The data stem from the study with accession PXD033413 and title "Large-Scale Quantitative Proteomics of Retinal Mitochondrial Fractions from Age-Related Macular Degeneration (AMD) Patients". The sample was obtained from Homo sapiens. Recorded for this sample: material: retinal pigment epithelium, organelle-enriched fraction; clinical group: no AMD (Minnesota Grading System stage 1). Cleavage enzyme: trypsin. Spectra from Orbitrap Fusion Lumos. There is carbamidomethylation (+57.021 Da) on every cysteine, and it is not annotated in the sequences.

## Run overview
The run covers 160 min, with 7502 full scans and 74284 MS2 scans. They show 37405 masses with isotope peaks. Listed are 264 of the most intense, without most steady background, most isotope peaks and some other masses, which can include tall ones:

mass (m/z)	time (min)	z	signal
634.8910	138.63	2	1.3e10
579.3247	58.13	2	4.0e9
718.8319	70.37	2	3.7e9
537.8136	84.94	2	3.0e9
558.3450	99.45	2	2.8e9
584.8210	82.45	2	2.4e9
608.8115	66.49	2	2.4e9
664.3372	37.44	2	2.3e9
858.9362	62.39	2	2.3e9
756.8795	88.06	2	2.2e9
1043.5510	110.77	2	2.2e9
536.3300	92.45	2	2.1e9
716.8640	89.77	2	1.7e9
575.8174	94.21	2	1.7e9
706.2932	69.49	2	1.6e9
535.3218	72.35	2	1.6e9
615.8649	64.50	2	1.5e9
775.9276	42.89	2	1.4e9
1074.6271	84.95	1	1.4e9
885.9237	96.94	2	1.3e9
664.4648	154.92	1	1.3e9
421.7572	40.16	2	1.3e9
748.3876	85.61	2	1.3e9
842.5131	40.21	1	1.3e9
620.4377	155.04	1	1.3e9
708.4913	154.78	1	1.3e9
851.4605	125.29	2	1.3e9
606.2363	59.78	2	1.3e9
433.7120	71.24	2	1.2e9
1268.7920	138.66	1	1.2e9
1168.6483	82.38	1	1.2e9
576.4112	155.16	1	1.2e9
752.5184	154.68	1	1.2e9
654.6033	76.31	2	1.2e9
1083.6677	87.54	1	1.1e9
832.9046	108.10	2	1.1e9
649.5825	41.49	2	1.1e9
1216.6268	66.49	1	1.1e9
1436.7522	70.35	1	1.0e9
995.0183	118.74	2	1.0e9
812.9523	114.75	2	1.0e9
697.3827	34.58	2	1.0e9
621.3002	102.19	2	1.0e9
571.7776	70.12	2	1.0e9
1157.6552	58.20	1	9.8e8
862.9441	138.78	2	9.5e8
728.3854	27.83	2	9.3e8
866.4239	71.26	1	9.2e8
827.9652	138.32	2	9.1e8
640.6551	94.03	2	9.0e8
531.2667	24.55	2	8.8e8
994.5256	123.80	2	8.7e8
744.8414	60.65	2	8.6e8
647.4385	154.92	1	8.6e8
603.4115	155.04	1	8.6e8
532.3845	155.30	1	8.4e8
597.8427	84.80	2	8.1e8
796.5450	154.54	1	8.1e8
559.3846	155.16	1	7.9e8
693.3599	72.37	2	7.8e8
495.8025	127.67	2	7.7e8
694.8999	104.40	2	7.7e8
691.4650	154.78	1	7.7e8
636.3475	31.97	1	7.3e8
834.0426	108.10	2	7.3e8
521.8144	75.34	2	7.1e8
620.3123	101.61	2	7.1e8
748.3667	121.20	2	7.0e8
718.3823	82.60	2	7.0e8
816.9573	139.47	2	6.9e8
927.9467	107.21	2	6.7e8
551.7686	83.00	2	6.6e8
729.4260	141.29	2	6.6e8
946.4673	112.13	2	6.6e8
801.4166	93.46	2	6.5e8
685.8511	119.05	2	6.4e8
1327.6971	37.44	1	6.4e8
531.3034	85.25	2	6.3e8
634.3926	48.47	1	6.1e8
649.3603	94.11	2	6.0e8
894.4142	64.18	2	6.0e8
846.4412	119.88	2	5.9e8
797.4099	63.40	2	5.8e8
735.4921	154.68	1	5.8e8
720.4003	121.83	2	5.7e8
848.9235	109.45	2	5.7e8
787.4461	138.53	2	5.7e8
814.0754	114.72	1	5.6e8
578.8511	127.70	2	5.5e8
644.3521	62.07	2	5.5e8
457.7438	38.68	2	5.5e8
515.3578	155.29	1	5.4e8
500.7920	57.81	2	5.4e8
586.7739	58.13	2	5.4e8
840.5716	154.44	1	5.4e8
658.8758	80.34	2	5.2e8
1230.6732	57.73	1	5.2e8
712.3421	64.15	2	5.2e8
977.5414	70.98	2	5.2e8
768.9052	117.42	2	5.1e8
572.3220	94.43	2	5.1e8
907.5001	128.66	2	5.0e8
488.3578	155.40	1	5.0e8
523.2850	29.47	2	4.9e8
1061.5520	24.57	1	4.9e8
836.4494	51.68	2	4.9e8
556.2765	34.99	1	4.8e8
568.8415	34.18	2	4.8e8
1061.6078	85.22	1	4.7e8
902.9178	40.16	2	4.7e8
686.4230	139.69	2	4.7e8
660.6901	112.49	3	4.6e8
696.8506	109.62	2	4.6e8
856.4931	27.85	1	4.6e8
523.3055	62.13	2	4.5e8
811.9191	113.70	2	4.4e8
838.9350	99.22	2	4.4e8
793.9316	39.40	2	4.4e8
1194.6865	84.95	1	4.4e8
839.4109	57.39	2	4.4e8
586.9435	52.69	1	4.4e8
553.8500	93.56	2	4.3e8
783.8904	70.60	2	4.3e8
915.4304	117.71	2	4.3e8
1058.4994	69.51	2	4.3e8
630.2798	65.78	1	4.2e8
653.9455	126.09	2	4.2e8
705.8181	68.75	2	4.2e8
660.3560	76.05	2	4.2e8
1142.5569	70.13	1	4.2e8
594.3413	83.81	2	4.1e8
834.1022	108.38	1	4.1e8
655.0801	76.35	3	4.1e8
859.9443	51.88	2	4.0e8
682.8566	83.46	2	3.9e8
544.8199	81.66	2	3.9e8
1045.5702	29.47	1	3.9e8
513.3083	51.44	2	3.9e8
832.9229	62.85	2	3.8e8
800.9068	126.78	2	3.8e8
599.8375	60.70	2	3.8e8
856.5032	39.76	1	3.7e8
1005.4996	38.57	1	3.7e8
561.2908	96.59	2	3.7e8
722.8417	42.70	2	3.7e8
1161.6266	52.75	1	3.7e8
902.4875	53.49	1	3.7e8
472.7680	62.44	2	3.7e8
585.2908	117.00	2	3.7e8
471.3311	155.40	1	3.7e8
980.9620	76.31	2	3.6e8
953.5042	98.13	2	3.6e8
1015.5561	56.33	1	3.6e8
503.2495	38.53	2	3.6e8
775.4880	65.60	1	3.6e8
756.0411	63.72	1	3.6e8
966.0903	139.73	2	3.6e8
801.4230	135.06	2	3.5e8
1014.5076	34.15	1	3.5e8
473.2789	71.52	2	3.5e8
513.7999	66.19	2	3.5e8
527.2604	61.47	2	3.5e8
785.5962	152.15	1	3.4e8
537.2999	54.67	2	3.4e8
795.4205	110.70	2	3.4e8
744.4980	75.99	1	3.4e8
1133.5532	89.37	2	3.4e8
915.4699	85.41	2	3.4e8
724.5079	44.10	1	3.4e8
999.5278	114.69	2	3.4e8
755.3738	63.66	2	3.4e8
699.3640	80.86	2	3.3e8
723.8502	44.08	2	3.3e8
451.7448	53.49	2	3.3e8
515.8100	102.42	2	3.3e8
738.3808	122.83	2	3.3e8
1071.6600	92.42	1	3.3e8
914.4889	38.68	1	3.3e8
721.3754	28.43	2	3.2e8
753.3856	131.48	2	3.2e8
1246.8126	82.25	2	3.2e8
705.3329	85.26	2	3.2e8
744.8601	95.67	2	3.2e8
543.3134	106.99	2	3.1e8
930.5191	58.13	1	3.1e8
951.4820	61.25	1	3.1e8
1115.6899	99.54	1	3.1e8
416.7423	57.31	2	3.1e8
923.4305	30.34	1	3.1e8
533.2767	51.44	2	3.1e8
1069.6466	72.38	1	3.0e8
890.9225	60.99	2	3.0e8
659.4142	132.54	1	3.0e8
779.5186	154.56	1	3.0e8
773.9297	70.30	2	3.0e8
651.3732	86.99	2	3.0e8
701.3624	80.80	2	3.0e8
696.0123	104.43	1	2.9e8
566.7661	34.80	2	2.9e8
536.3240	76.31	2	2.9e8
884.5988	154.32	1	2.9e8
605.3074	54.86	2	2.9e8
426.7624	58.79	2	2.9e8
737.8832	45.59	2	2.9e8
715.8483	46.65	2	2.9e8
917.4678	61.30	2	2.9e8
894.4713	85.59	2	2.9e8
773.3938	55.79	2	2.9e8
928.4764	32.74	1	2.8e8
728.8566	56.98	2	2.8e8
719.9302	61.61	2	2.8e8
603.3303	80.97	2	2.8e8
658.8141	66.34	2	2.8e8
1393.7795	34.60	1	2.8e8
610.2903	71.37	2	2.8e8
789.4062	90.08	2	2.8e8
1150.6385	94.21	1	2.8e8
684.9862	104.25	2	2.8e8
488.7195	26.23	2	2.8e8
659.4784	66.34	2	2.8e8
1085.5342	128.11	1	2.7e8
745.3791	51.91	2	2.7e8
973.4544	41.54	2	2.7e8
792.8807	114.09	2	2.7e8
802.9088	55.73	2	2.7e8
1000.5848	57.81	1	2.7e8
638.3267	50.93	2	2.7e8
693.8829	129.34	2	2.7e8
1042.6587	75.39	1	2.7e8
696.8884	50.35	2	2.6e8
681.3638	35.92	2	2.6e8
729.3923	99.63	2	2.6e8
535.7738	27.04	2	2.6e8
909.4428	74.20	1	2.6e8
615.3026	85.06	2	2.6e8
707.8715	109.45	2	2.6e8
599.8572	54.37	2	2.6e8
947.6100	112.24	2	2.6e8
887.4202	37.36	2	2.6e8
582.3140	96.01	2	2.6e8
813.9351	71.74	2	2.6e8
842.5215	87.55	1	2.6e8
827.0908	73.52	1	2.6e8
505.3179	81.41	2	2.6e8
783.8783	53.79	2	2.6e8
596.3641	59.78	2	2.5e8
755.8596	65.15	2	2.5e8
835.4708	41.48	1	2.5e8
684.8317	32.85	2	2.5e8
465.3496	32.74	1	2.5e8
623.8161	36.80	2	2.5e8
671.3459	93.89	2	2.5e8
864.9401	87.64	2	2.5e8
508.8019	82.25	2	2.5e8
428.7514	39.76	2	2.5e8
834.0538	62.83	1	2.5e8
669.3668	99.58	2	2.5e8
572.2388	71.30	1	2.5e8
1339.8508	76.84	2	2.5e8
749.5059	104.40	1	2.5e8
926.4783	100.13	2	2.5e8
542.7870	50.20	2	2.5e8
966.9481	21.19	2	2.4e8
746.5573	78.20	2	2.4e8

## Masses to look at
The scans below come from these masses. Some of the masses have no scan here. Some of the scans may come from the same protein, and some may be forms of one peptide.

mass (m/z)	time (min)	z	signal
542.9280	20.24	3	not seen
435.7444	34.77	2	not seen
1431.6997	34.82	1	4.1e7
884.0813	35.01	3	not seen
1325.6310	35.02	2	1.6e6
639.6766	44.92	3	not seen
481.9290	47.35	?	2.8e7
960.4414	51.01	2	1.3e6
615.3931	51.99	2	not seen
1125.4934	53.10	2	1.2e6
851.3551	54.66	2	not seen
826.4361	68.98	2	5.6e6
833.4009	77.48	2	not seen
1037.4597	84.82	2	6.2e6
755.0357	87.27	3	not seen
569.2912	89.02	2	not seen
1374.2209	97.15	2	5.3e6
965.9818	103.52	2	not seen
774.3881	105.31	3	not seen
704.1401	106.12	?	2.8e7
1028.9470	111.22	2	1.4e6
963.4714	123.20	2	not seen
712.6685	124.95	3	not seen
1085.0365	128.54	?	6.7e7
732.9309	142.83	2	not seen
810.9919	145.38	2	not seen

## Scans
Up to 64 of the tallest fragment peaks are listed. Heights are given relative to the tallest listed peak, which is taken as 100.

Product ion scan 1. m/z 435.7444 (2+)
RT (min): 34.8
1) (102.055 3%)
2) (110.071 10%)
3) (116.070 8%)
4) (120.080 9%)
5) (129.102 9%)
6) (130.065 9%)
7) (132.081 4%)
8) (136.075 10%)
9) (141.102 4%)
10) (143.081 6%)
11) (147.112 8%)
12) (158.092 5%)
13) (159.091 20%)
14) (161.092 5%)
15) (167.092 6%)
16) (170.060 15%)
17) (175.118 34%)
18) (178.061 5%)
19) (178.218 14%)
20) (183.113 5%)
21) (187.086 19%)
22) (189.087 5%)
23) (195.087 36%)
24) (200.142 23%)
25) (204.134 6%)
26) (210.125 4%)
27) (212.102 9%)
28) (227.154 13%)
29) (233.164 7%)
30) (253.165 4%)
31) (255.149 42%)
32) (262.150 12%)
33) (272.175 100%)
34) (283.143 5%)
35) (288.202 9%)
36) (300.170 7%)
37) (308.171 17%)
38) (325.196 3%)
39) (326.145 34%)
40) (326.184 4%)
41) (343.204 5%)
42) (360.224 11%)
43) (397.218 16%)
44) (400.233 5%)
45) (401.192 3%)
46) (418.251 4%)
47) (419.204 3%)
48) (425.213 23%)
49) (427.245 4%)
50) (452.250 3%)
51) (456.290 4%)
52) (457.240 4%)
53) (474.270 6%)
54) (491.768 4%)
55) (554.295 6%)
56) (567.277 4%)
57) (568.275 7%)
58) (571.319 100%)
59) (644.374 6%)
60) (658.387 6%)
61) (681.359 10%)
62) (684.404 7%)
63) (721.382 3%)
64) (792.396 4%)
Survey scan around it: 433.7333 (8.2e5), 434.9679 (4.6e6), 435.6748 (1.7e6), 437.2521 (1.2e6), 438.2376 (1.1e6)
Marked peaks: y1 +K (147.112) | y3 +NV (360.224) | y4 +N (474.270) | y5 +P (571.319) | y6 +L (684.404) | b2 +WL (300.170) | b3 +P (397.218) | y1-H2O (129.102) | y4-NH3 (457.240) | y5-NH3 (554.295) | a2 (272.175) | int(PNN) (326.145) | int(PNNV) (425.213) | immonium W (159.091)
Peptide: WLPNNVK (confidence 50%); alternatively WIPNNVK (confidence 50%)
These differ only by I and L, which have the same mass.
From: Tubulin beta-4B chain (TUBB4B, P68371) (or a close relative)

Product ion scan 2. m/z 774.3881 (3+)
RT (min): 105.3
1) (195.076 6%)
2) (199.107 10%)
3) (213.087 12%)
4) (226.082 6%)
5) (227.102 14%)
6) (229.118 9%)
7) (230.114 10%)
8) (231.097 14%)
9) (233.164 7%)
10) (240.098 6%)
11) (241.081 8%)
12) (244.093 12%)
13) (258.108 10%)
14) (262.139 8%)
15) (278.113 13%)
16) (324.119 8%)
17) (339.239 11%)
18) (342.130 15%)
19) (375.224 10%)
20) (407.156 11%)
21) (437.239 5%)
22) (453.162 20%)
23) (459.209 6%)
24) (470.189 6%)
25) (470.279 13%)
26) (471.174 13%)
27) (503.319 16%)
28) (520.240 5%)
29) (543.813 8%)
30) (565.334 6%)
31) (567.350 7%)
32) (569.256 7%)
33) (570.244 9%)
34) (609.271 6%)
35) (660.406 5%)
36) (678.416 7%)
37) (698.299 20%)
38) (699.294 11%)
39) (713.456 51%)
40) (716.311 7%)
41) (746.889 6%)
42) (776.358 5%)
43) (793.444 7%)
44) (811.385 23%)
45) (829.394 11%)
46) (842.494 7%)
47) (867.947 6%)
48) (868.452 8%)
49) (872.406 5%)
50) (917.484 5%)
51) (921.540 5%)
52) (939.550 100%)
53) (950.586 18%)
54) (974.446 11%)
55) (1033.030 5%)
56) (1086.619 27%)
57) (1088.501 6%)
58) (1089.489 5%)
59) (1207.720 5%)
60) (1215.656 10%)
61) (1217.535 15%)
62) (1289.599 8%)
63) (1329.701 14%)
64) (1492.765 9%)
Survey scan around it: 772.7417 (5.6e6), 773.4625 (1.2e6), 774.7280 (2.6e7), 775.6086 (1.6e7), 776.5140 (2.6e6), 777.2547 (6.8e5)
Marked peaks: y2 +DK (262.139) | y3 +L (375.224) | y4 +K (503.319) | y6 +PI (713.456) | y7 +E (842.494) | y8 +P (939.550) | y8^2 (470.279) | y9 +F (1086.619) | y9^2 (543.813) | y10 +E (1215.656) | y11 +N (1329.701) | y12 +Y (1492.765) | y12^2 (746.889) | y14^2 +EL (867.947) | y15^2 +V (917.484) | b2 +QE (258.108) | b6 (716.311) | b7 +L (829.394) | y8-H2O (921.540) | b2-H2O (240.098) | b2-NH3 (241.081) | b3-NH3 (342.130) | b4-H2O (470.189) | b4-NH3 (471.174) | b5-H2O (569.256) | b5-NH3 (570.244) | b6-H2O (698.299) | b7-H2O (811.385) | b8-H2O (974.446) | b10-H2O (1217.535) | a2 (230.114) | int(PE-CO) (199.107) | int(ET-H2O) (213.087) | int(NE-H2O) (226.082) | int(PE) (227.102) | int(EV) (229.118) | int(ET) (231.097) | int(NE) (244.093) | int(YN) (278.113) | int(PIK) (339.239) | int(YNE) (407.156) | int(PEPI) (437.239) | int(ETEV) (459.209) | int(ELYN) (520.240) | int(PEPIK) (565.334) | int(PIKLD) (567.350) | int(PEPIKL) (678.416) | y14^2 isotope (868.452)
Peptide: QETEVELYNEFPEPIKLDK (confidence 99%)
From: Ras-related protein Rab-7a (RAB7A, P51149)

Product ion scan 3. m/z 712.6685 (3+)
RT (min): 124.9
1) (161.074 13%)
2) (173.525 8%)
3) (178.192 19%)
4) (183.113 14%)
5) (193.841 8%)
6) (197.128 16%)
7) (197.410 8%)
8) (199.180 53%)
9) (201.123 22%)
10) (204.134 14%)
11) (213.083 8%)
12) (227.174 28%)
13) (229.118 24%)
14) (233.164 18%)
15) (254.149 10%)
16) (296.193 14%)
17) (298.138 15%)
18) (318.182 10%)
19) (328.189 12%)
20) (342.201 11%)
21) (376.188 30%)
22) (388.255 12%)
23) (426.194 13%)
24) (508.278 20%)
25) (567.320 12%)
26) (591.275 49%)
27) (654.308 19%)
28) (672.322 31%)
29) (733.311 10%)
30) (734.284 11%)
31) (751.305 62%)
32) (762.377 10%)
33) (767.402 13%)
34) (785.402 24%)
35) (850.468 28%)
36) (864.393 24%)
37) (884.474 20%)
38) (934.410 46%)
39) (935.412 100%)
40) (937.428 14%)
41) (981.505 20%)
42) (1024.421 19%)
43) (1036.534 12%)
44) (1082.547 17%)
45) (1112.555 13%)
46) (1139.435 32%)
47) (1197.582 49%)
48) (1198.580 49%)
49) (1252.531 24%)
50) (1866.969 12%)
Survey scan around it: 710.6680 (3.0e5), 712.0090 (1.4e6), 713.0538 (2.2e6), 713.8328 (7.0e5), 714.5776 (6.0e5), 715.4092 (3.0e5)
Marked peaks: y2 +GK (204.134) | y6 (591.275) | y7 +C (751.305) | y8 +L (864.393) | y9 +C (1024.421) | y11 +LD (1252.531) | b2 +IS (201.123) | b7 (672.322) | b8 +I (785.402) | b9 +V (884.474) | y7-NH3 (734.284) | b2-H2O (183.113) | b3-H2O (254.149) | b7-H2O (654.308) | b8-H2O (767.402) | int(VDI) (328.189)
Peptide: ISAEGVDIVLDCLCGDNTGK (confidence 99%)
From: Synaptic vesicle membrane protein VAT-1 homolog-like (VAT1L, Q9HCJ6)

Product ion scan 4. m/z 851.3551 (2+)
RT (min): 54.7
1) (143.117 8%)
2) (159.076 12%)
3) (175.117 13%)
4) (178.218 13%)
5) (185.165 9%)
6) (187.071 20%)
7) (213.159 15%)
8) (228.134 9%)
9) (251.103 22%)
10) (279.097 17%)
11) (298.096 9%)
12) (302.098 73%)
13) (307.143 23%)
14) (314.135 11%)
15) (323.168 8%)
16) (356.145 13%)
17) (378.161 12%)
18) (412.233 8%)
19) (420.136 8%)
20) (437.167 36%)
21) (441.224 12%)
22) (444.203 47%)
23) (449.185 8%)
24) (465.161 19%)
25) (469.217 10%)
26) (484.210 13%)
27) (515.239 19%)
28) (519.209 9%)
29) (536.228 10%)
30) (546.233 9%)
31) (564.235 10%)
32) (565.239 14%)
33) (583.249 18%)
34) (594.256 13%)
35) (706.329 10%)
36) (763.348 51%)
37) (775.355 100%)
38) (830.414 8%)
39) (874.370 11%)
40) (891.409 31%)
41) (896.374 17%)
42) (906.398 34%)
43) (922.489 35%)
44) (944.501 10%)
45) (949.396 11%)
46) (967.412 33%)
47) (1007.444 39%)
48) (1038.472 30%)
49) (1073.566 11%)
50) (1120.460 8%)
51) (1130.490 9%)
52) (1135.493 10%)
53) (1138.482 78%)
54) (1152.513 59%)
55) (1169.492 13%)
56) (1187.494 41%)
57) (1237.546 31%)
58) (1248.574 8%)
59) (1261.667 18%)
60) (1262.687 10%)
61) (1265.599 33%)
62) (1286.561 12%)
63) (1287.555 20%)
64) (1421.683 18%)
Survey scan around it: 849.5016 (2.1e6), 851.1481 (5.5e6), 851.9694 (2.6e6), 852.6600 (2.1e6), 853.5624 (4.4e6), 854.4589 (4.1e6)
Marked peaks: y2 +CK (307.143) | y3 +H (444.203) | y4 +A (515.239) | y6 +PY (775.355) | y7 +M (906.398) | y8 +T (1007.444) | y9 +M (1138.482) | y10 +V (1237.546) | b2 +GE (187.071) | b3 +D (302.098) | b4 +Y (465.161) | b5 +V (564.235) | a2 (159.076) | a4 (437.167) | int(DY-CO) (251.103) | int(DY) (279.097) | int(HC) (298.096) | int(PYAH) (469.217)
Peptide: GEDYVMTMPYAHCK (confidence 99%)
From: Oxysterol-binding protein-related protein 8 (OSBPL8, Q9BZF1)

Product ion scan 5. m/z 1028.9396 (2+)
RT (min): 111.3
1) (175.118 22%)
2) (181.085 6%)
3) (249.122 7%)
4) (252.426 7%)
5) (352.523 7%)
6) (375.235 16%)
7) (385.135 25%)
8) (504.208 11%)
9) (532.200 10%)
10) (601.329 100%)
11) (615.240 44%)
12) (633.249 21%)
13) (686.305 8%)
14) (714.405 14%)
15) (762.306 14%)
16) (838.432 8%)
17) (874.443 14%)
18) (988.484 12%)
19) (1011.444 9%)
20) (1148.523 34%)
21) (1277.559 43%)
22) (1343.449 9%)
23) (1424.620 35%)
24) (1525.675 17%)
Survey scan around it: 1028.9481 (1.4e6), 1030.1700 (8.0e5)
Marked peaks: y1 +R (175.118) | y3 +TV (375.235) | y5 +PE (601.329) | y6 +L (714.405) | y7 +C (874.443) | y8 +N (988.484) | y9 +C (1148.523) | y10 +E (1277.559) | y11 +F (1424.620) | y12 +T (1525.675) | b4 (385.135) | b5 +F (532.200) | b6 +T (633.249) | b11 (1343.449) | b6-H2O (615.240) | b7-H2O (762.306) | a5 (504.208) | int(FT) (249.122)
Peptide: [Gln->pyro-Glu]-QTGDFTFECNCLPETVR (confidence 99%)
From: Notch homolog 2 N-terminal-like protein A (NOTCH2NLA, Q7Z3S9) (or a close relative)

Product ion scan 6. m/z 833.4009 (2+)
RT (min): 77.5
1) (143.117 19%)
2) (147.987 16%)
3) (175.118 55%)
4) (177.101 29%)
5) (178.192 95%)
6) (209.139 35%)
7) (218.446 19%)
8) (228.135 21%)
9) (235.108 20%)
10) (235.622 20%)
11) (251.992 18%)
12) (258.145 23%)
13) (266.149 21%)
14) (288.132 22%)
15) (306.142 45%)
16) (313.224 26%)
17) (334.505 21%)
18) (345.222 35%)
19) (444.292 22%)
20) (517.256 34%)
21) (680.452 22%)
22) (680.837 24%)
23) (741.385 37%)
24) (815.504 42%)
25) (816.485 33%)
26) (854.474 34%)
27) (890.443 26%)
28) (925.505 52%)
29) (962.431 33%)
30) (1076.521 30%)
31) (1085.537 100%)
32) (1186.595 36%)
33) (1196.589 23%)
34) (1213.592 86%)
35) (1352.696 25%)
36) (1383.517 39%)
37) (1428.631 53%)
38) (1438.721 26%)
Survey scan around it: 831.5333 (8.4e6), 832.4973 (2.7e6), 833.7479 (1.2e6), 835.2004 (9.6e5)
Marked peaks: y1 +R (175.118) | y3 +AV (345.222) | y4 +V (444.292) | y6 +CH (741.385) | y7 +I (854.474) | y8 +A (925.505) | y9 +C (1085.537) | y10 +Q (1213.592) | y11^2 +F (680.837) | b3 +GFT (306.142) | y10-NH3 (1196.589) | b3-H2O (288.132) | a2 (177.101)
Peptide: GFTFQCAICHVAVR (confidence 99%)
From: GATOR2 complex protein WDR59 (WDR59, Q6PJI9)

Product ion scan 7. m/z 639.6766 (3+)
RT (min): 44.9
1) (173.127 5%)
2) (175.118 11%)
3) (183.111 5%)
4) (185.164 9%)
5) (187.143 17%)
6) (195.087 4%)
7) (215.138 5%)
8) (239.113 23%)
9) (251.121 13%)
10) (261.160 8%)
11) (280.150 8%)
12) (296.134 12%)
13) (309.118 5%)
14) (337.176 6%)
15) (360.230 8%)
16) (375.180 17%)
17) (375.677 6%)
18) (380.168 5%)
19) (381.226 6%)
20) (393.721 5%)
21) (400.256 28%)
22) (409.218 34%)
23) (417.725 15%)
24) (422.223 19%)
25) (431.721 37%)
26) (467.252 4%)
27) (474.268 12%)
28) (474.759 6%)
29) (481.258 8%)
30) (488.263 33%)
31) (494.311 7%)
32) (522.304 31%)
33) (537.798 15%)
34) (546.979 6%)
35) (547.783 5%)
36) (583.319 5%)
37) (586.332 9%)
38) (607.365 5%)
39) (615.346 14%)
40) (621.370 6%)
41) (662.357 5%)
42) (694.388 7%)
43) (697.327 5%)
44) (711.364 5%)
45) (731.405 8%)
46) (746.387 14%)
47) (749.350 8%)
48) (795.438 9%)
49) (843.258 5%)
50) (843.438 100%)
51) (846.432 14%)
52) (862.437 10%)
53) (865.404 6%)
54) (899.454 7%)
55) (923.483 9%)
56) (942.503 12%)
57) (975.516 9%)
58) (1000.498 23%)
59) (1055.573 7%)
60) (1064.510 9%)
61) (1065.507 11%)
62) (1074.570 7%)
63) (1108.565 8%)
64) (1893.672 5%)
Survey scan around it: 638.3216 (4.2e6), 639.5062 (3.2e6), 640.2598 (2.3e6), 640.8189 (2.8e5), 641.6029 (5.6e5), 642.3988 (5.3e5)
Marked peaks: y4 (400.256) | y6 +NT (615.346) | y7 +M (746.387) | y8 +P (843.438) | y8^2 (422.223) | y9 +V (942.503) | b6 (749.350) | b6^2 (375.180) | b7 +I (862.437) | b7^2 (431.721) | b8 +L (975.516) | b8^2 (488.263) | b9^2 +V (537.798)
Peptide: HKQHSMILVPMNTPGVK (confidence 90%)
From: Acyl-CoA dehydrogenase family member 11 (ACAD11, Q709F0)

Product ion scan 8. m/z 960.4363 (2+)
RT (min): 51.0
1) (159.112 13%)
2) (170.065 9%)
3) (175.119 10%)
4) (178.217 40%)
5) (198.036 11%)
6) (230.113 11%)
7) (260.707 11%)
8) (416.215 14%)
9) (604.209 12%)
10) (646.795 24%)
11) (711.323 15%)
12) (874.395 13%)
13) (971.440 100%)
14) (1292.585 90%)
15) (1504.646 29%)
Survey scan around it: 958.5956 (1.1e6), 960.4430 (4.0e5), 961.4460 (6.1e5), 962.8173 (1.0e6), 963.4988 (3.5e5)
Marked peaks: y1 +R (175.119) | y6 (711.323) | y7 +Y (874.395) | y8 +P (971.440) | y11 +PSH (1292.585) | y11^2 (646.795) | y13 +PD (1504.646) | b4 (416.215) | a2 (159.112) | int(QT) (230.113)
Peptide: SVQTPDPSHPYGFSNMR (confidence 90%)
From: Proton-coupled zinc antiporter SLC30A9, mitochondrial (SLC30A9, Q6PML9)

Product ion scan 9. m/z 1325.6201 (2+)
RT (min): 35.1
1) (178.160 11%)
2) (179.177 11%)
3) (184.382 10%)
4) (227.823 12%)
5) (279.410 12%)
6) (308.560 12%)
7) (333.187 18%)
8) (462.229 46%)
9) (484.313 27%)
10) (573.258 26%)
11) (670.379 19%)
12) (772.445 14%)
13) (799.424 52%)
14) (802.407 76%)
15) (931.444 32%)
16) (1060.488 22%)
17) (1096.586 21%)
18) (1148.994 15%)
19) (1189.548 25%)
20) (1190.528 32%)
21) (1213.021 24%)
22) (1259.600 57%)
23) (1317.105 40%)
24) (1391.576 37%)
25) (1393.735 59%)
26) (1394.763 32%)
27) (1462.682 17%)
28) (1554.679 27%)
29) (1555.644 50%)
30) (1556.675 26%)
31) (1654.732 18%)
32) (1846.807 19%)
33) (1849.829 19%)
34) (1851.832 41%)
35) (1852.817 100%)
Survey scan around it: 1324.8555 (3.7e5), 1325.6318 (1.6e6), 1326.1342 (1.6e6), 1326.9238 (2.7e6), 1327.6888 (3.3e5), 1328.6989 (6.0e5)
Marked peaks: y3 +SAR (333.187) | y4 +E (462.229) | y7 +PKD (802.407) | y8 +E (931.444) | y9 +E (1060.488) | y10 +E (1189.548) | y12 +SD (1391.576) | y13 +Y (1554.679) | y16 +PTV (1851.832) | b4 (484.313) | b6 +GE (670.379) | b7 +E (799.424) | b10 +PTV (1096.586) | p-NH3^2 (1317.105)
Peptide: LLKEGEEPTVYSDEEEPKDESAR (confidence 99%)
From: Membrane-associated progesterone receptor component 1 (PGRMC1, O00264)

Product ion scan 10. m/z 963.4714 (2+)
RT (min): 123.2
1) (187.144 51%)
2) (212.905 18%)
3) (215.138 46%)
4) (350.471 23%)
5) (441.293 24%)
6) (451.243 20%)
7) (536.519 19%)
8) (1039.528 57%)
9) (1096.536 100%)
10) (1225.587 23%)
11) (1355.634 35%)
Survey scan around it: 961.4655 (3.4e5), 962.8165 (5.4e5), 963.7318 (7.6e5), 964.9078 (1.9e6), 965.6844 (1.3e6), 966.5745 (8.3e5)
Marked peaks: y9 (1039.528) | y10 +G (1096.536) | y12 +MQ (1355.634) | b2 +TI (215.138) | a2 (187.144)
Peptide: TIVADAMQGPAAYSDLFR (confidence 60%); alternatively something unlisted (confidence 40%)
From: E3 ubiquitin-protein ligase RNF213 (RNF213, Q63HN8), if the peptide is right

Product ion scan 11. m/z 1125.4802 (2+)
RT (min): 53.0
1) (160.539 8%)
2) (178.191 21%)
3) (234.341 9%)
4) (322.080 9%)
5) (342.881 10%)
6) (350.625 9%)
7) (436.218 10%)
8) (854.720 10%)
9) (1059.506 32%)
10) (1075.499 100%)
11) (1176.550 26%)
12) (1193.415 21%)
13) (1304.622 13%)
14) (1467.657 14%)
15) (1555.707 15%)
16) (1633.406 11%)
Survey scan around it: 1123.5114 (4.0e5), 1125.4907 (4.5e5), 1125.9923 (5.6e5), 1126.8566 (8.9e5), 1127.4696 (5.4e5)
Marked peaks: y4 (436.218) | y11 (1075.499) | y12 +T (1176.550) | y13 +Q (1304.622) | y14 +Y (1467.657)
Peptide: GSDYSWSYQTPPSSPSSSSSR (confidence 90%)
From: Protein MTSS 2 (MTSS2, Q765P7)

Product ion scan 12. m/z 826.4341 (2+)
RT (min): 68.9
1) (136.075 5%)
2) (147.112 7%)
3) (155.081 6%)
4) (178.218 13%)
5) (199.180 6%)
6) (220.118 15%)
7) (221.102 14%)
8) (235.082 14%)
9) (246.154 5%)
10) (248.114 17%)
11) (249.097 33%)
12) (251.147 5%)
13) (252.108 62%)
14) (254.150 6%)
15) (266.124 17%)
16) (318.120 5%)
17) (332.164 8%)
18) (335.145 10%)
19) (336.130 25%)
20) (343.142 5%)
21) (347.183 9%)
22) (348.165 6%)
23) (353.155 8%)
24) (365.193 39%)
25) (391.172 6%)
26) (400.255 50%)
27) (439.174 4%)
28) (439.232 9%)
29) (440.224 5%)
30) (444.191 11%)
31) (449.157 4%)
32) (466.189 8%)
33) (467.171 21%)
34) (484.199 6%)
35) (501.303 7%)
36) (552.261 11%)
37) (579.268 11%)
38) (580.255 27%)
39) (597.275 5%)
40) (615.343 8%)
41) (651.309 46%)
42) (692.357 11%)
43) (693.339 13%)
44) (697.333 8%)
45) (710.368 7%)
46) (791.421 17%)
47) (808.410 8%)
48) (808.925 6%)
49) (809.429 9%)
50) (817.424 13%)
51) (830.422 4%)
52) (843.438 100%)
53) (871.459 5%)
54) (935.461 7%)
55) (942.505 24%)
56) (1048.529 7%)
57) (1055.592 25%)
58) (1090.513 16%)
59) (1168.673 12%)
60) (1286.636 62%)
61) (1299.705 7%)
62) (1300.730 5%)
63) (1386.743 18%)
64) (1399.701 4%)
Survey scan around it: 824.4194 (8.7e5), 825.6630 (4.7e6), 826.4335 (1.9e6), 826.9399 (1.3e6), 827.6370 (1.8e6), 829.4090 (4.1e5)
Relative to scan 7, the neutral mass is about 265.15 Da lighter. Shared peaks include scan 7's y4, y6, y8 and y9. Moved by the same mass: scan 7's b6 to 484.199 (b4 here), b7 to 597.275 (b5 here), b8 to 710.368 (b6 here).
Marked peaks: y1 +K (147.112) | y4 +PGV (400.255) | y5 +T (501.303) | y6 +N (615.343) | y8 +PM (843.438) | y9 +V (942.505) | y10 +L (1055.592) | y11 +I (1168.673) | y12 +M (1299.705) | y13 +S (1386.743) | b2 +QH (266.124) | b3 +S (353.155) | b4 +M (484.199) | b5 +I (597.275) | b6 +L (710.368) | b7 +V (809.429) | b2-H2O (248.114) | b2-NH3 (249.097) | b3-H2O (335.145) | b3-NH3 (336.130) | b4-H2O (466.189) | b4-NH3 (467.171) | b5-H2O (579.268) | b5-NH3 (580.255) | b6-H2O (692.357) | b6-NH3 (693.339) | b7-H2O (791.421) | p-H2O^2 (817.424) | int(PG) (155.081) | int(PGV) (254.150) | int(SMI) (332.164) | int(PMN) (343.142) | int(PMNT) (444.191)
Peptide: QHSMILVPMNTPGVK (confidence 99%)
From: Acyl-CoA dehydrogenase family member 11 (ACAD11, Q709F0)

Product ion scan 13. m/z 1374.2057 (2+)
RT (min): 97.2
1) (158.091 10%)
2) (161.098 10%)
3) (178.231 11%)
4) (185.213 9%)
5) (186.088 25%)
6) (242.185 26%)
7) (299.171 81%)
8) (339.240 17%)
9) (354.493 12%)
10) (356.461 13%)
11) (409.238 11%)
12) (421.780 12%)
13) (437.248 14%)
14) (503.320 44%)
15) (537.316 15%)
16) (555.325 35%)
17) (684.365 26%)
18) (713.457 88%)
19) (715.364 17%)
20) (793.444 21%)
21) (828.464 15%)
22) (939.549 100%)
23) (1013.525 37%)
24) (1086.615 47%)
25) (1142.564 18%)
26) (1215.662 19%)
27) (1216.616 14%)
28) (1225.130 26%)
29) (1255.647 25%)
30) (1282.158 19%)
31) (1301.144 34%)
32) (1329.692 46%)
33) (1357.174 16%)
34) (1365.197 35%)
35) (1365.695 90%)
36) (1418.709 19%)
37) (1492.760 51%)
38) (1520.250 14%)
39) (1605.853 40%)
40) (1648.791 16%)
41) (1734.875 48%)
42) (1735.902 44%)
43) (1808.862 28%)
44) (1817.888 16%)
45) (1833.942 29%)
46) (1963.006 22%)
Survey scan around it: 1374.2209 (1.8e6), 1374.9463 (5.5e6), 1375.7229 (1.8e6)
Relative to scan 2, this peptide measures about 426.25 Da heavier. Recurring here: that scan's y4, y6, y8, y9, y10, y11 and y12. Moved by the same mass: scan 2's b2 to 684.365 (b6 here), b6 to 1142.564 (b10 here), b7 to 1255.647 (b11 here).
Marked peaks: y4 (503.320) | y6 +PI (713.457) | y8 +PE (939.549) | y9 +F (1086.615) | y10 +E (1215.662) | y11 +N (1329.692) | y12 +Y (1492.760) | y13 +L (1605.853) | y14 +E (1734.875) | y15 +V (1833.942) | y16 +E (1963.006) | y20^2 (1225.130) | b2 +NA (186.088) | b3 +L (299.171) | b5 +KQ (555.325) | b6 +E (684.365) | b9 +TEV (1013.525) | b10 +E (1142.564) | b11 +L (1255.647) | b12 +Y (1418.709) | b15 +NEF (1808.862) | b22^2 (1301.144) | y20-NH3^2 (1216.616) | b5-H2O (537.316) | a2 (158.091) | p-H2O^2 (1365.197) | p-NH3^2 (1365.695) | int(LK) (242.185) | int(PIK) (339.240)
Peptide: NALKQETEVELYNEFPEPIKLDK (confidence 99%)
From: Ras-related protein Rab-7a (RAB7A, P51149)

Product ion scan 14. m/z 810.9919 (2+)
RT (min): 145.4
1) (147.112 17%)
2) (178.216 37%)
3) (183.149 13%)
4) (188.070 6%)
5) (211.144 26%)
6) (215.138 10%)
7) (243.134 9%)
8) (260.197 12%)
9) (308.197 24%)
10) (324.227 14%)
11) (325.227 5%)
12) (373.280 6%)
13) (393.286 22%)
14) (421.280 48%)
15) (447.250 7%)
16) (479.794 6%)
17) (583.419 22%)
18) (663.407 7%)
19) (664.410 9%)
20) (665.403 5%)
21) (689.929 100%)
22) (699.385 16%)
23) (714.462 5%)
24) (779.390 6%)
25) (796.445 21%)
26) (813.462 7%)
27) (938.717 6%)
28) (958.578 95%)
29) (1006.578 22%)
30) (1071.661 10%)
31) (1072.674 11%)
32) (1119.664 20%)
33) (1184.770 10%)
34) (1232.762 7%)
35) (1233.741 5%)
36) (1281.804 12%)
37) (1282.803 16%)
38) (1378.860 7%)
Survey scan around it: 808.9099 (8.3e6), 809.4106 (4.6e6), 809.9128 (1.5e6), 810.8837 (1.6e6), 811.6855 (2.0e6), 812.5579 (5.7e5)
Marked peaks: y1 +K (147.112) | y2 +I (260.197) | y3 +L (373.280) | y5 +PL (583.419) | y6 +M (714.462) | y8 +PF (958.578) | y8^2 (479.794) | y9 +I (1071.661) | y11 +PL (1281.804) | y12 +P (1378.860) | y12^2 (689.929) | b2 +LE (243.134) | b6 (663.407) | a2 (215.138) | int(PL-CO) (183.149) | int(PL) (211.144) | int(PPL) (308.197) | int(PLI) (324.227) | int(PPLI) (421.280) | int(PPLIPF) (665.403) | int(PLIPFM) (699.385) | y11 isotope (1282.803)
Peptide: LEPPLIPFMPLLIK (confidence 99%)
From: Rap guanine nucleotide exchange factor 4 (RAPGEF4, Q8WZA2)

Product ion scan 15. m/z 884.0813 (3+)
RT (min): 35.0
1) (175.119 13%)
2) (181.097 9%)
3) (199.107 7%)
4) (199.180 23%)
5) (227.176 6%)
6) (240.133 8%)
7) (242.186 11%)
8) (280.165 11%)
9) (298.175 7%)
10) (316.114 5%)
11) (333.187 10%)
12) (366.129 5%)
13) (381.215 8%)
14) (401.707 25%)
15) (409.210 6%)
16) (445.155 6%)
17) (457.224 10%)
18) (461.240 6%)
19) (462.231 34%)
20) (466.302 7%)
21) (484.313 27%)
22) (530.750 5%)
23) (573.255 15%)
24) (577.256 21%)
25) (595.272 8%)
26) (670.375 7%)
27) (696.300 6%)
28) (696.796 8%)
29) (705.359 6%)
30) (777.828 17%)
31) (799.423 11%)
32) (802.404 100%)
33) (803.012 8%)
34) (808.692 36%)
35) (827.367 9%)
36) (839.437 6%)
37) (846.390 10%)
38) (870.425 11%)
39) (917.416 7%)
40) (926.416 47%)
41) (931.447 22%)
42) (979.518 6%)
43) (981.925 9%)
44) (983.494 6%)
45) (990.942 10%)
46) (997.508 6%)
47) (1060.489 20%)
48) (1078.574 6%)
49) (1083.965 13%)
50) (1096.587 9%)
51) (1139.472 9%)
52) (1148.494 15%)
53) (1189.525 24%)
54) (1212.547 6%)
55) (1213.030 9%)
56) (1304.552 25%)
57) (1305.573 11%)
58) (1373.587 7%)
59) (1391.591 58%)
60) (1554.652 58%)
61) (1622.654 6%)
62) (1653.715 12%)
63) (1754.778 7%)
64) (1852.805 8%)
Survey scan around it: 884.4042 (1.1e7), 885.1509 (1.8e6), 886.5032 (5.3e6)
Same neutral mass as scan 9, at another charge and at about the same time. Recurring here: that scan's y3, y4, y7, y8, y9, y10, y12 and y13.
Marked peaks: y1 +R (175.119) | y3 +SA (333.187) | y4 +E (462.231) | y5 +D (577.256) | y6 +K (705.359) | y7 +P (802.404) | y7^2 (401.707) | y8 +E (931.447) | y9 +E (1060.489) | y9^2 (530.750) | y10 +E (1189.525) | y10^2 (595.272) | y11 +D (1304.552) | y12 +S (1391.591) | y12^2 (696.300) | y13 +Y (1554.652) | y13^2 (777.828) | y14 +V (1653.715) | y14^2 (827.367) | y15 +T (1754.778) | y16^2 +P (926.416) | y17^2 +E (990.942) | y19^2 +GE (1083.965) | y20^2 +E (1148.494) | y21^2 +K (1212.547) | y21^3 (808.692) | y22^3 +L (846.390) | b2 +LL (227.176) | b4 +KE (484.313) | b6 +GE (670.375) | b7 +E (799.423) | b9 +PT (997.508) | b10 +V (1096.587) | y8-H2O^2 (457.224) | y12-H2O (1373.587) | y16-H2O^2 (917.416) | y17-H2O^2 (981.925) | y20-H2O^2 (1139.472) | b4-H2O (466.302) | b9-H2O (979.518) | b10-H2O (1078.574) | a2 (199.180) | int(PT-H2O) (181.097) | int(PT) (199.107) | int(LK) (242.186) | int(PTV-H2O) (280.165) | int(PTV) (298.175) | int(EGE) (316.114) | int(YSD) (366.129) | int(EGEE) (445.155) | int(PTVY) (461.240) | y12^2 isotope (696.796)
Peptide: LLKEGEEPTVYSDEEEPKDESAR (confidence 99%)
From: Membrane-associated progesterone receptor component 1 (PGRMC1, O00264)

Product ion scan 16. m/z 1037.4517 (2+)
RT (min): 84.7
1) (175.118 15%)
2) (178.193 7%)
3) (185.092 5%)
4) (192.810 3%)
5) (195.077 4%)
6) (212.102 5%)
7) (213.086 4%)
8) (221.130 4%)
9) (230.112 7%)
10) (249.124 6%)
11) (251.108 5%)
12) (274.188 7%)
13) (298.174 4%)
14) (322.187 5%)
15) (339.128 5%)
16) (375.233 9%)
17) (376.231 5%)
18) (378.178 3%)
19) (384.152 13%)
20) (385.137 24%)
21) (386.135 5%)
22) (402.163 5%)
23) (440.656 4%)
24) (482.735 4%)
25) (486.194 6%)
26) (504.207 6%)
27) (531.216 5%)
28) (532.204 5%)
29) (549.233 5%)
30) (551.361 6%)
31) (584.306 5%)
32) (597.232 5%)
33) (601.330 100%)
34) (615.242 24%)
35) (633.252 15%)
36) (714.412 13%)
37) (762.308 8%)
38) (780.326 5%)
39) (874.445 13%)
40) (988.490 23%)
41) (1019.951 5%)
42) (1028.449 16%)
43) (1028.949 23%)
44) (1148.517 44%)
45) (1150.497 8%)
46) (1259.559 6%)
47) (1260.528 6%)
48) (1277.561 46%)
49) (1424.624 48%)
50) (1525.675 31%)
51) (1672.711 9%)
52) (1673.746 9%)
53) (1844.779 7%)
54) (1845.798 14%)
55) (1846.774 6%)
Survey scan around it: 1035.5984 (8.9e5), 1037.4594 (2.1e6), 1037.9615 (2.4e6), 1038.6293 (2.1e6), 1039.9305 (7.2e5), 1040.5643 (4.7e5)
Against scan 5, the neutral mass is about 17.02 Da heavier. Recurring here: scan 5's y5, y6, y7, y8, y9, y10, y11 and y12. Shifted by that mass: that scan's b4 to 402.163, b5 to 549.233.
Marked peaks: y1 +R (175.118) | y2 +V (274.188) | y3 +T (375.233) | y5 +PE (601.330) | y6 +L (714.412) | y7 +C (874.445) | y8 +N (988.490) | y9 +C (1148.517) | y10 +E (1277.561) | y11 +F (1424.624) | y12 +T (1525.675) | y15 +GDF (1844.779) | b2 +QT (230.112) | b4 +GD (402.163) | b5 +F (549.233) | y5-NH3 (584.306) | y10-H2O (1259.559) | y10-NH3 (1260.528) | b2-H2O (212.102) | b2-NH3 (213.086) | b4-H2O (384.152) | b4-NH3 (385.137) | b5-H2O (531.216) | b5-NH3 (532.204) | b6-NH3 (633.252) | b7-NH3 (780.326) | p-H2O^2 (1028.449) | p-NH3^2 (1028.949) | int(FT-CO) (221.130) | int(FT) (249.124)
Peptide: QTGDFTFECNCLPETVR (confidence 99%)
From: Notch homolog 2 N-terminal-like protein A (NOTCH2NLA, Q7Z3S9) (or a close relative)

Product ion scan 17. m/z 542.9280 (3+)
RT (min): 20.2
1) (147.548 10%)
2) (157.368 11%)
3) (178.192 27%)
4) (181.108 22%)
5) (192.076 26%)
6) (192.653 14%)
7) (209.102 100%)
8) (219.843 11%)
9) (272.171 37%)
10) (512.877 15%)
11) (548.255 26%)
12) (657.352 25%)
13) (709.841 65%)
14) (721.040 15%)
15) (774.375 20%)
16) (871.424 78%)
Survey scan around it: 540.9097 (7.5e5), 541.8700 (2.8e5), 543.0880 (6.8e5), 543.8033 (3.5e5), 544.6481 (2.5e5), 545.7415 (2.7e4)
Marked peaks: y2 +PR (272.171) | y8 (774.375) | y9 +P (871.424) | y15^2 (709.841) | b2 +AH (209.102) | b6 (548.255) | a2 (181.108)
Peptide: AHPGNAAHPGSGATEPR (confidence 90%)
From: Coiled-coil domain-containing protein 107 (CCDC107, Q8WV48)

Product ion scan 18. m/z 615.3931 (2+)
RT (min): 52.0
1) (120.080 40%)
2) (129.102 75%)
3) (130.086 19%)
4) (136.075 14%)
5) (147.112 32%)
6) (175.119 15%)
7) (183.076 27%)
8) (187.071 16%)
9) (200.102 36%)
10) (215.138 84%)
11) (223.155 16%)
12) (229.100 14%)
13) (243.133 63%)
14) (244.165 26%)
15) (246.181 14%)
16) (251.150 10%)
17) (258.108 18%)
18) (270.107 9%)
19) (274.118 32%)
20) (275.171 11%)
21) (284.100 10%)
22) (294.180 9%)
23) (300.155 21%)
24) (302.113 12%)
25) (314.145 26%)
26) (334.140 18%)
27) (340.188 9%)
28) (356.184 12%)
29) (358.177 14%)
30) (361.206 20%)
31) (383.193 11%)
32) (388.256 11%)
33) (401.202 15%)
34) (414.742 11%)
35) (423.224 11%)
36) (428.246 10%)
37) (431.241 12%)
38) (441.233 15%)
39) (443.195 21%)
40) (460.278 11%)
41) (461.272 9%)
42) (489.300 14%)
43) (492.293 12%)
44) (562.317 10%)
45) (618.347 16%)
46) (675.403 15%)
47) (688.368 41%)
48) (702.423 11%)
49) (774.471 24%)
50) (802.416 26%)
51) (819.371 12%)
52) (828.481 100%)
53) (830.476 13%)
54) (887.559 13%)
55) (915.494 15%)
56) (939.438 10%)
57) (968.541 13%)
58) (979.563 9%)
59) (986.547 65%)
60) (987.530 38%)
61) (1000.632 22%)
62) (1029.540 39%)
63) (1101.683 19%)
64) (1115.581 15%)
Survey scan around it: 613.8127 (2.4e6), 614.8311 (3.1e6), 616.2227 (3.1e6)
Marked peaks: y1 +K (147.112) | y4 +NVT (461.272) | y5 +T (562.317) | y6 +L (675.403) | y7 +V (774.471) | y8 +I (887.559) | y9 +L (1000.632) | y10 +T (1101.683) | y1-H2O (129.102) | y1-NH3 (130.086)
Peptide: KTLIVLTNVTK (confidence 90%)
From: Motile sperm domain-containing protein 2 (MOSPD2, Q8NHP6)
Apparently also in the isolation window: IEGTPLETIQK, 2+, precursor 614.84. Ions: b2 (243.133) | y2 (275.171) | b3 (300.155) | y3 (388.256) | b4 (401.202) | y4 (489.300) | y5 (618.347) | y7 (828.481) | y9 (986.547)

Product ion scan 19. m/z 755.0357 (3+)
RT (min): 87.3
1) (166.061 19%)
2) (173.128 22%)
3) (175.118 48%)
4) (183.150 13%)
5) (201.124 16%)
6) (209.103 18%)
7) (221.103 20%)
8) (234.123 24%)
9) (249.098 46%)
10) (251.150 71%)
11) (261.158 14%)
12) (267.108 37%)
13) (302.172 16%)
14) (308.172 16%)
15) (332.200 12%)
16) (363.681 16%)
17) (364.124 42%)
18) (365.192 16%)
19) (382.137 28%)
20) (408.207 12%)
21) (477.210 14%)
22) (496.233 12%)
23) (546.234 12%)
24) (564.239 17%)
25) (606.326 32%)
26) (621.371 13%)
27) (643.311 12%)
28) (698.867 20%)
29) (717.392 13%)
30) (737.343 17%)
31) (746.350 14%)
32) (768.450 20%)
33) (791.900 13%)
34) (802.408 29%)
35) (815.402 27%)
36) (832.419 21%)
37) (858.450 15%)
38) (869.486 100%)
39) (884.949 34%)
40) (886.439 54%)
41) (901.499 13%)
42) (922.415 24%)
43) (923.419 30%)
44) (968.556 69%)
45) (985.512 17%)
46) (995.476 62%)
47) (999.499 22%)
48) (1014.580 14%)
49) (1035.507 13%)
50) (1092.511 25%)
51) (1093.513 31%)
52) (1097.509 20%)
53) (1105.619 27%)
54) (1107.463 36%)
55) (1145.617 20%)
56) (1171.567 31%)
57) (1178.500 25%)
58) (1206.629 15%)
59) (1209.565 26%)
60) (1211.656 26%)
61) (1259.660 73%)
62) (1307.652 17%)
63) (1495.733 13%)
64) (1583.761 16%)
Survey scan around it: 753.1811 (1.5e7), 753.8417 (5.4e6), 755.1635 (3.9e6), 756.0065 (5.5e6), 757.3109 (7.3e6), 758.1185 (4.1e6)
Marked peaks: y1 +R (175.118) | y5 (621.371) | y6 +F (768.450) | y7 +T (869.486) | y8 +V (968.556) | y9 +H (1105.619) | y13 (1495.733) | y14^2 +S (791.900) | y16^2 +SV (884.949) | b2 +EH (267.108) | b3 +D (382.137) | y15-H2O^2 (832.419) | b2-H2O (249.098) | b3-H2O (364.124) | b4-H2O (477.210) | b5-H2O (564.239)
Peptide: EHDLSVSSDSTHVTFYGLLR (confidence 99%)
From: Oxysterol-binding protein-related protein 8 (OSBPL8, Q9BZF1)

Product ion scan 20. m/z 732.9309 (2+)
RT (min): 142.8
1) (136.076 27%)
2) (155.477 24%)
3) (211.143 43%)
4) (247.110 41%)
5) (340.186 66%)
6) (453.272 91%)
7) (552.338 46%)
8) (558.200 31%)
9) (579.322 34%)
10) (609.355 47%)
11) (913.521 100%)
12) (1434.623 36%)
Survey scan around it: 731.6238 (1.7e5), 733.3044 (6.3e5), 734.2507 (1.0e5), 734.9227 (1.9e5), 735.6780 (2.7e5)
Marked peaks: none
Peptide: no reliable match

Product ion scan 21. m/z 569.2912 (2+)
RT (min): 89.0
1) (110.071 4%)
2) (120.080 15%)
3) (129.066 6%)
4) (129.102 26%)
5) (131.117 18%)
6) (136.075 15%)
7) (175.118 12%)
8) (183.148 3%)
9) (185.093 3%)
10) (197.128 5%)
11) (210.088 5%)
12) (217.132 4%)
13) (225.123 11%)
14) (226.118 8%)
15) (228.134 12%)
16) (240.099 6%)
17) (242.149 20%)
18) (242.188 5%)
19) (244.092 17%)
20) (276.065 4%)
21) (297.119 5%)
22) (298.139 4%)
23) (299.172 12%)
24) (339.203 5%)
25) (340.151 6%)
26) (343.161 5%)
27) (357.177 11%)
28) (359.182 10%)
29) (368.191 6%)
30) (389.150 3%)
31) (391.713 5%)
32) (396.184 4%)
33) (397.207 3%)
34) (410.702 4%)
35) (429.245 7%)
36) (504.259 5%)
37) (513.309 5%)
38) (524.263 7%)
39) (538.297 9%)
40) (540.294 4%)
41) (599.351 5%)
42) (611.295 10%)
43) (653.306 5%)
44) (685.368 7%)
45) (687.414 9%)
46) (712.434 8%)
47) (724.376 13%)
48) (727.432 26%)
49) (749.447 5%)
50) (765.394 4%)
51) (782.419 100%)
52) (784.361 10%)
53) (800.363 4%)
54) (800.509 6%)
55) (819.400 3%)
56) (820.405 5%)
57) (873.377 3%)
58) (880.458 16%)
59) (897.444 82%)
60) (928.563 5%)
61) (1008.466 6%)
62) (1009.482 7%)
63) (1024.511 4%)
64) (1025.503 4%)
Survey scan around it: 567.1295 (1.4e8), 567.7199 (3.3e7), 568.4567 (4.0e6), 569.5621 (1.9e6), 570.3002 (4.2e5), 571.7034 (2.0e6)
Marked peaks: none
Peptide: not identified
Seems to contain ions of: LQDPFSLYR, 2+, precursor 569.80. Ions: y1 (175.118) | b2 (242.149) | b3 (357.177) | y4 (538.297) | y5 (685.368) | y6 (782.419) | y7 (897.444) | y8 (1025.503)

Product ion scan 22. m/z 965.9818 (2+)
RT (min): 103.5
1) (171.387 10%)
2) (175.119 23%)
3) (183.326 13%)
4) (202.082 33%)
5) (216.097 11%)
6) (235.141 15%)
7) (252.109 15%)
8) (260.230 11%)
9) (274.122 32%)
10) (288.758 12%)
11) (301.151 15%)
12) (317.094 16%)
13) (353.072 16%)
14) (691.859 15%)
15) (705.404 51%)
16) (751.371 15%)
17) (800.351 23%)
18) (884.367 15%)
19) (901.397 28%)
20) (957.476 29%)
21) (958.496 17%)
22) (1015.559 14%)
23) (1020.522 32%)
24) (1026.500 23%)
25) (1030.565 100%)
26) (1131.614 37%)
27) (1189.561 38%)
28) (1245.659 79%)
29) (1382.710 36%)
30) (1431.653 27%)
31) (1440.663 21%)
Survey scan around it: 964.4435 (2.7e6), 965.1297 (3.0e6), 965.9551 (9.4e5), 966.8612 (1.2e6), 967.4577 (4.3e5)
Marked peaks: y1 +R (175.119) | y6 (705.404) | y9 +PLD (1030.565) | y10 +T (1131.614) | y11 +N (1245.659) | y12 +H (1382.710) | y12^2 (691.859) | b2 +LC (274.122) | b6 (800.351) | b7 +T (901.397) | b7-NH3 (884.367) | p-NH3^2 (957.476) | int(NT) (216.097) | int(HN) (252.109)
Peptide: LCFQHNTPLDAIAQFR (confidence 90%)
From: Trafficking protein particle complex subunit 11 (TRAPPC11, Q7Z392)

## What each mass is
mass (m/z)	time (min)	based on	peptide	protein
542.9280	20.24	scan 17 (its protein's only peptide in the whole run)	AHPGNAAHPGSGATEPR	CCDC107 (rests on one peptide)
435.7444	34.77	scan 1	WLPNNVK (I or L uncertain)	TUBB4B (or a close relative)
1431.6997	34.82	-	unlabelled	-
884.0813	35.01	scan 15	LLKEGEEPTVYSDEEEPKDESAR	PGRMC1
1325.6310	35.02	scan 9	LLKEGEEPTVYSDEEEPKDESAR	PGRMC1
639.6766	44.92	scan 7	HKQHSMILVPMNTPGVK	ACAD11
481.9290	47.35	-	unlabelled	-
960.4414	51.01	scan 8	SVQTPDPSHPYGFSNMR	SLC30A9
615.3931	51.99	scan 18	KTLIVLTNVTK	MOSPD2
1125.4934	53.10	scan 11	GSDYSWSYQTPPSSPSSSSSR	MTSS2
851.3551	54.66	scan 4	GEDYVMTMPYAHCK	OSBPL8
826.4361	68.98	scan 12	QHSMILVPMNTPGVK	ACAD11
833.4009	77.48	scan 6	GFTFQCAICHVAVR	WDR59
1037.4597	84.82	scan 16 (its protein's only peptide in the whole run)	QTGDFTFECNCLPETVR	NOTCH2NLA (or a close relative) (rests on one peptide)
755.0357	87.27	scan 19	EHDLSVSSDSTHVTFYGLLR	OSBPL8
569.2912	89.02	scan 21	unlabelled	-
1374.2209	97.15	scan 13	NALKQETEVELYNEFPEPIKLDK	RAB7A
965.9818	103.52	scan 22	LCFQHNTPLDAIAQFR	TRAPPC11
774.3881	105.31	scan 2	QETEVELYNEFPEPIKLDK	RAB7A
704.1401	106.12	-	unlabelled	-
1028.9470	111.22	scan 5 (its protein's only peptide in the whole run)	[Gln->pyro-Glu]-QTGDFTFECNCLPETVR	NOTCH2NLA (or a close relative) (rests on one peptide)
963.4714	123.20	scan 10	TIVADAMQGPAAYSDLFR (uncertain)	RNF213, if the peptide is right
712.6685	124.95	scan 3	ISAEGVDIVLDCLCGDNTGK	VAT1L
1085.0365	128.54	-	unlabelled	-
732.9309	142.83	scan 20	unlabelled	-
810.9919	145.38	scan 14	LEPPLIPFMPLLIK	RAPGEF4

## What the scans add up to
- Scans 2 and 13: 2 peptides of Ras-related protein Rab-7a (RAB7A, P51149). These scans cover residues 172-194 of its 207 residues.
- Scans 4 and 19: 2 peptides of Oxysterol-binding protein-related protein 8 (OSBPL8, Q9BZF1). These scans cover residues 280-299 and 563-576 of its 889 residues.
- Scans 7 and 12: 2 peptides of Acyl-CoA dehydrogenase family member 11 (ACAD11, Q709F0). These scans cover residues 564-580 of its 780 residues.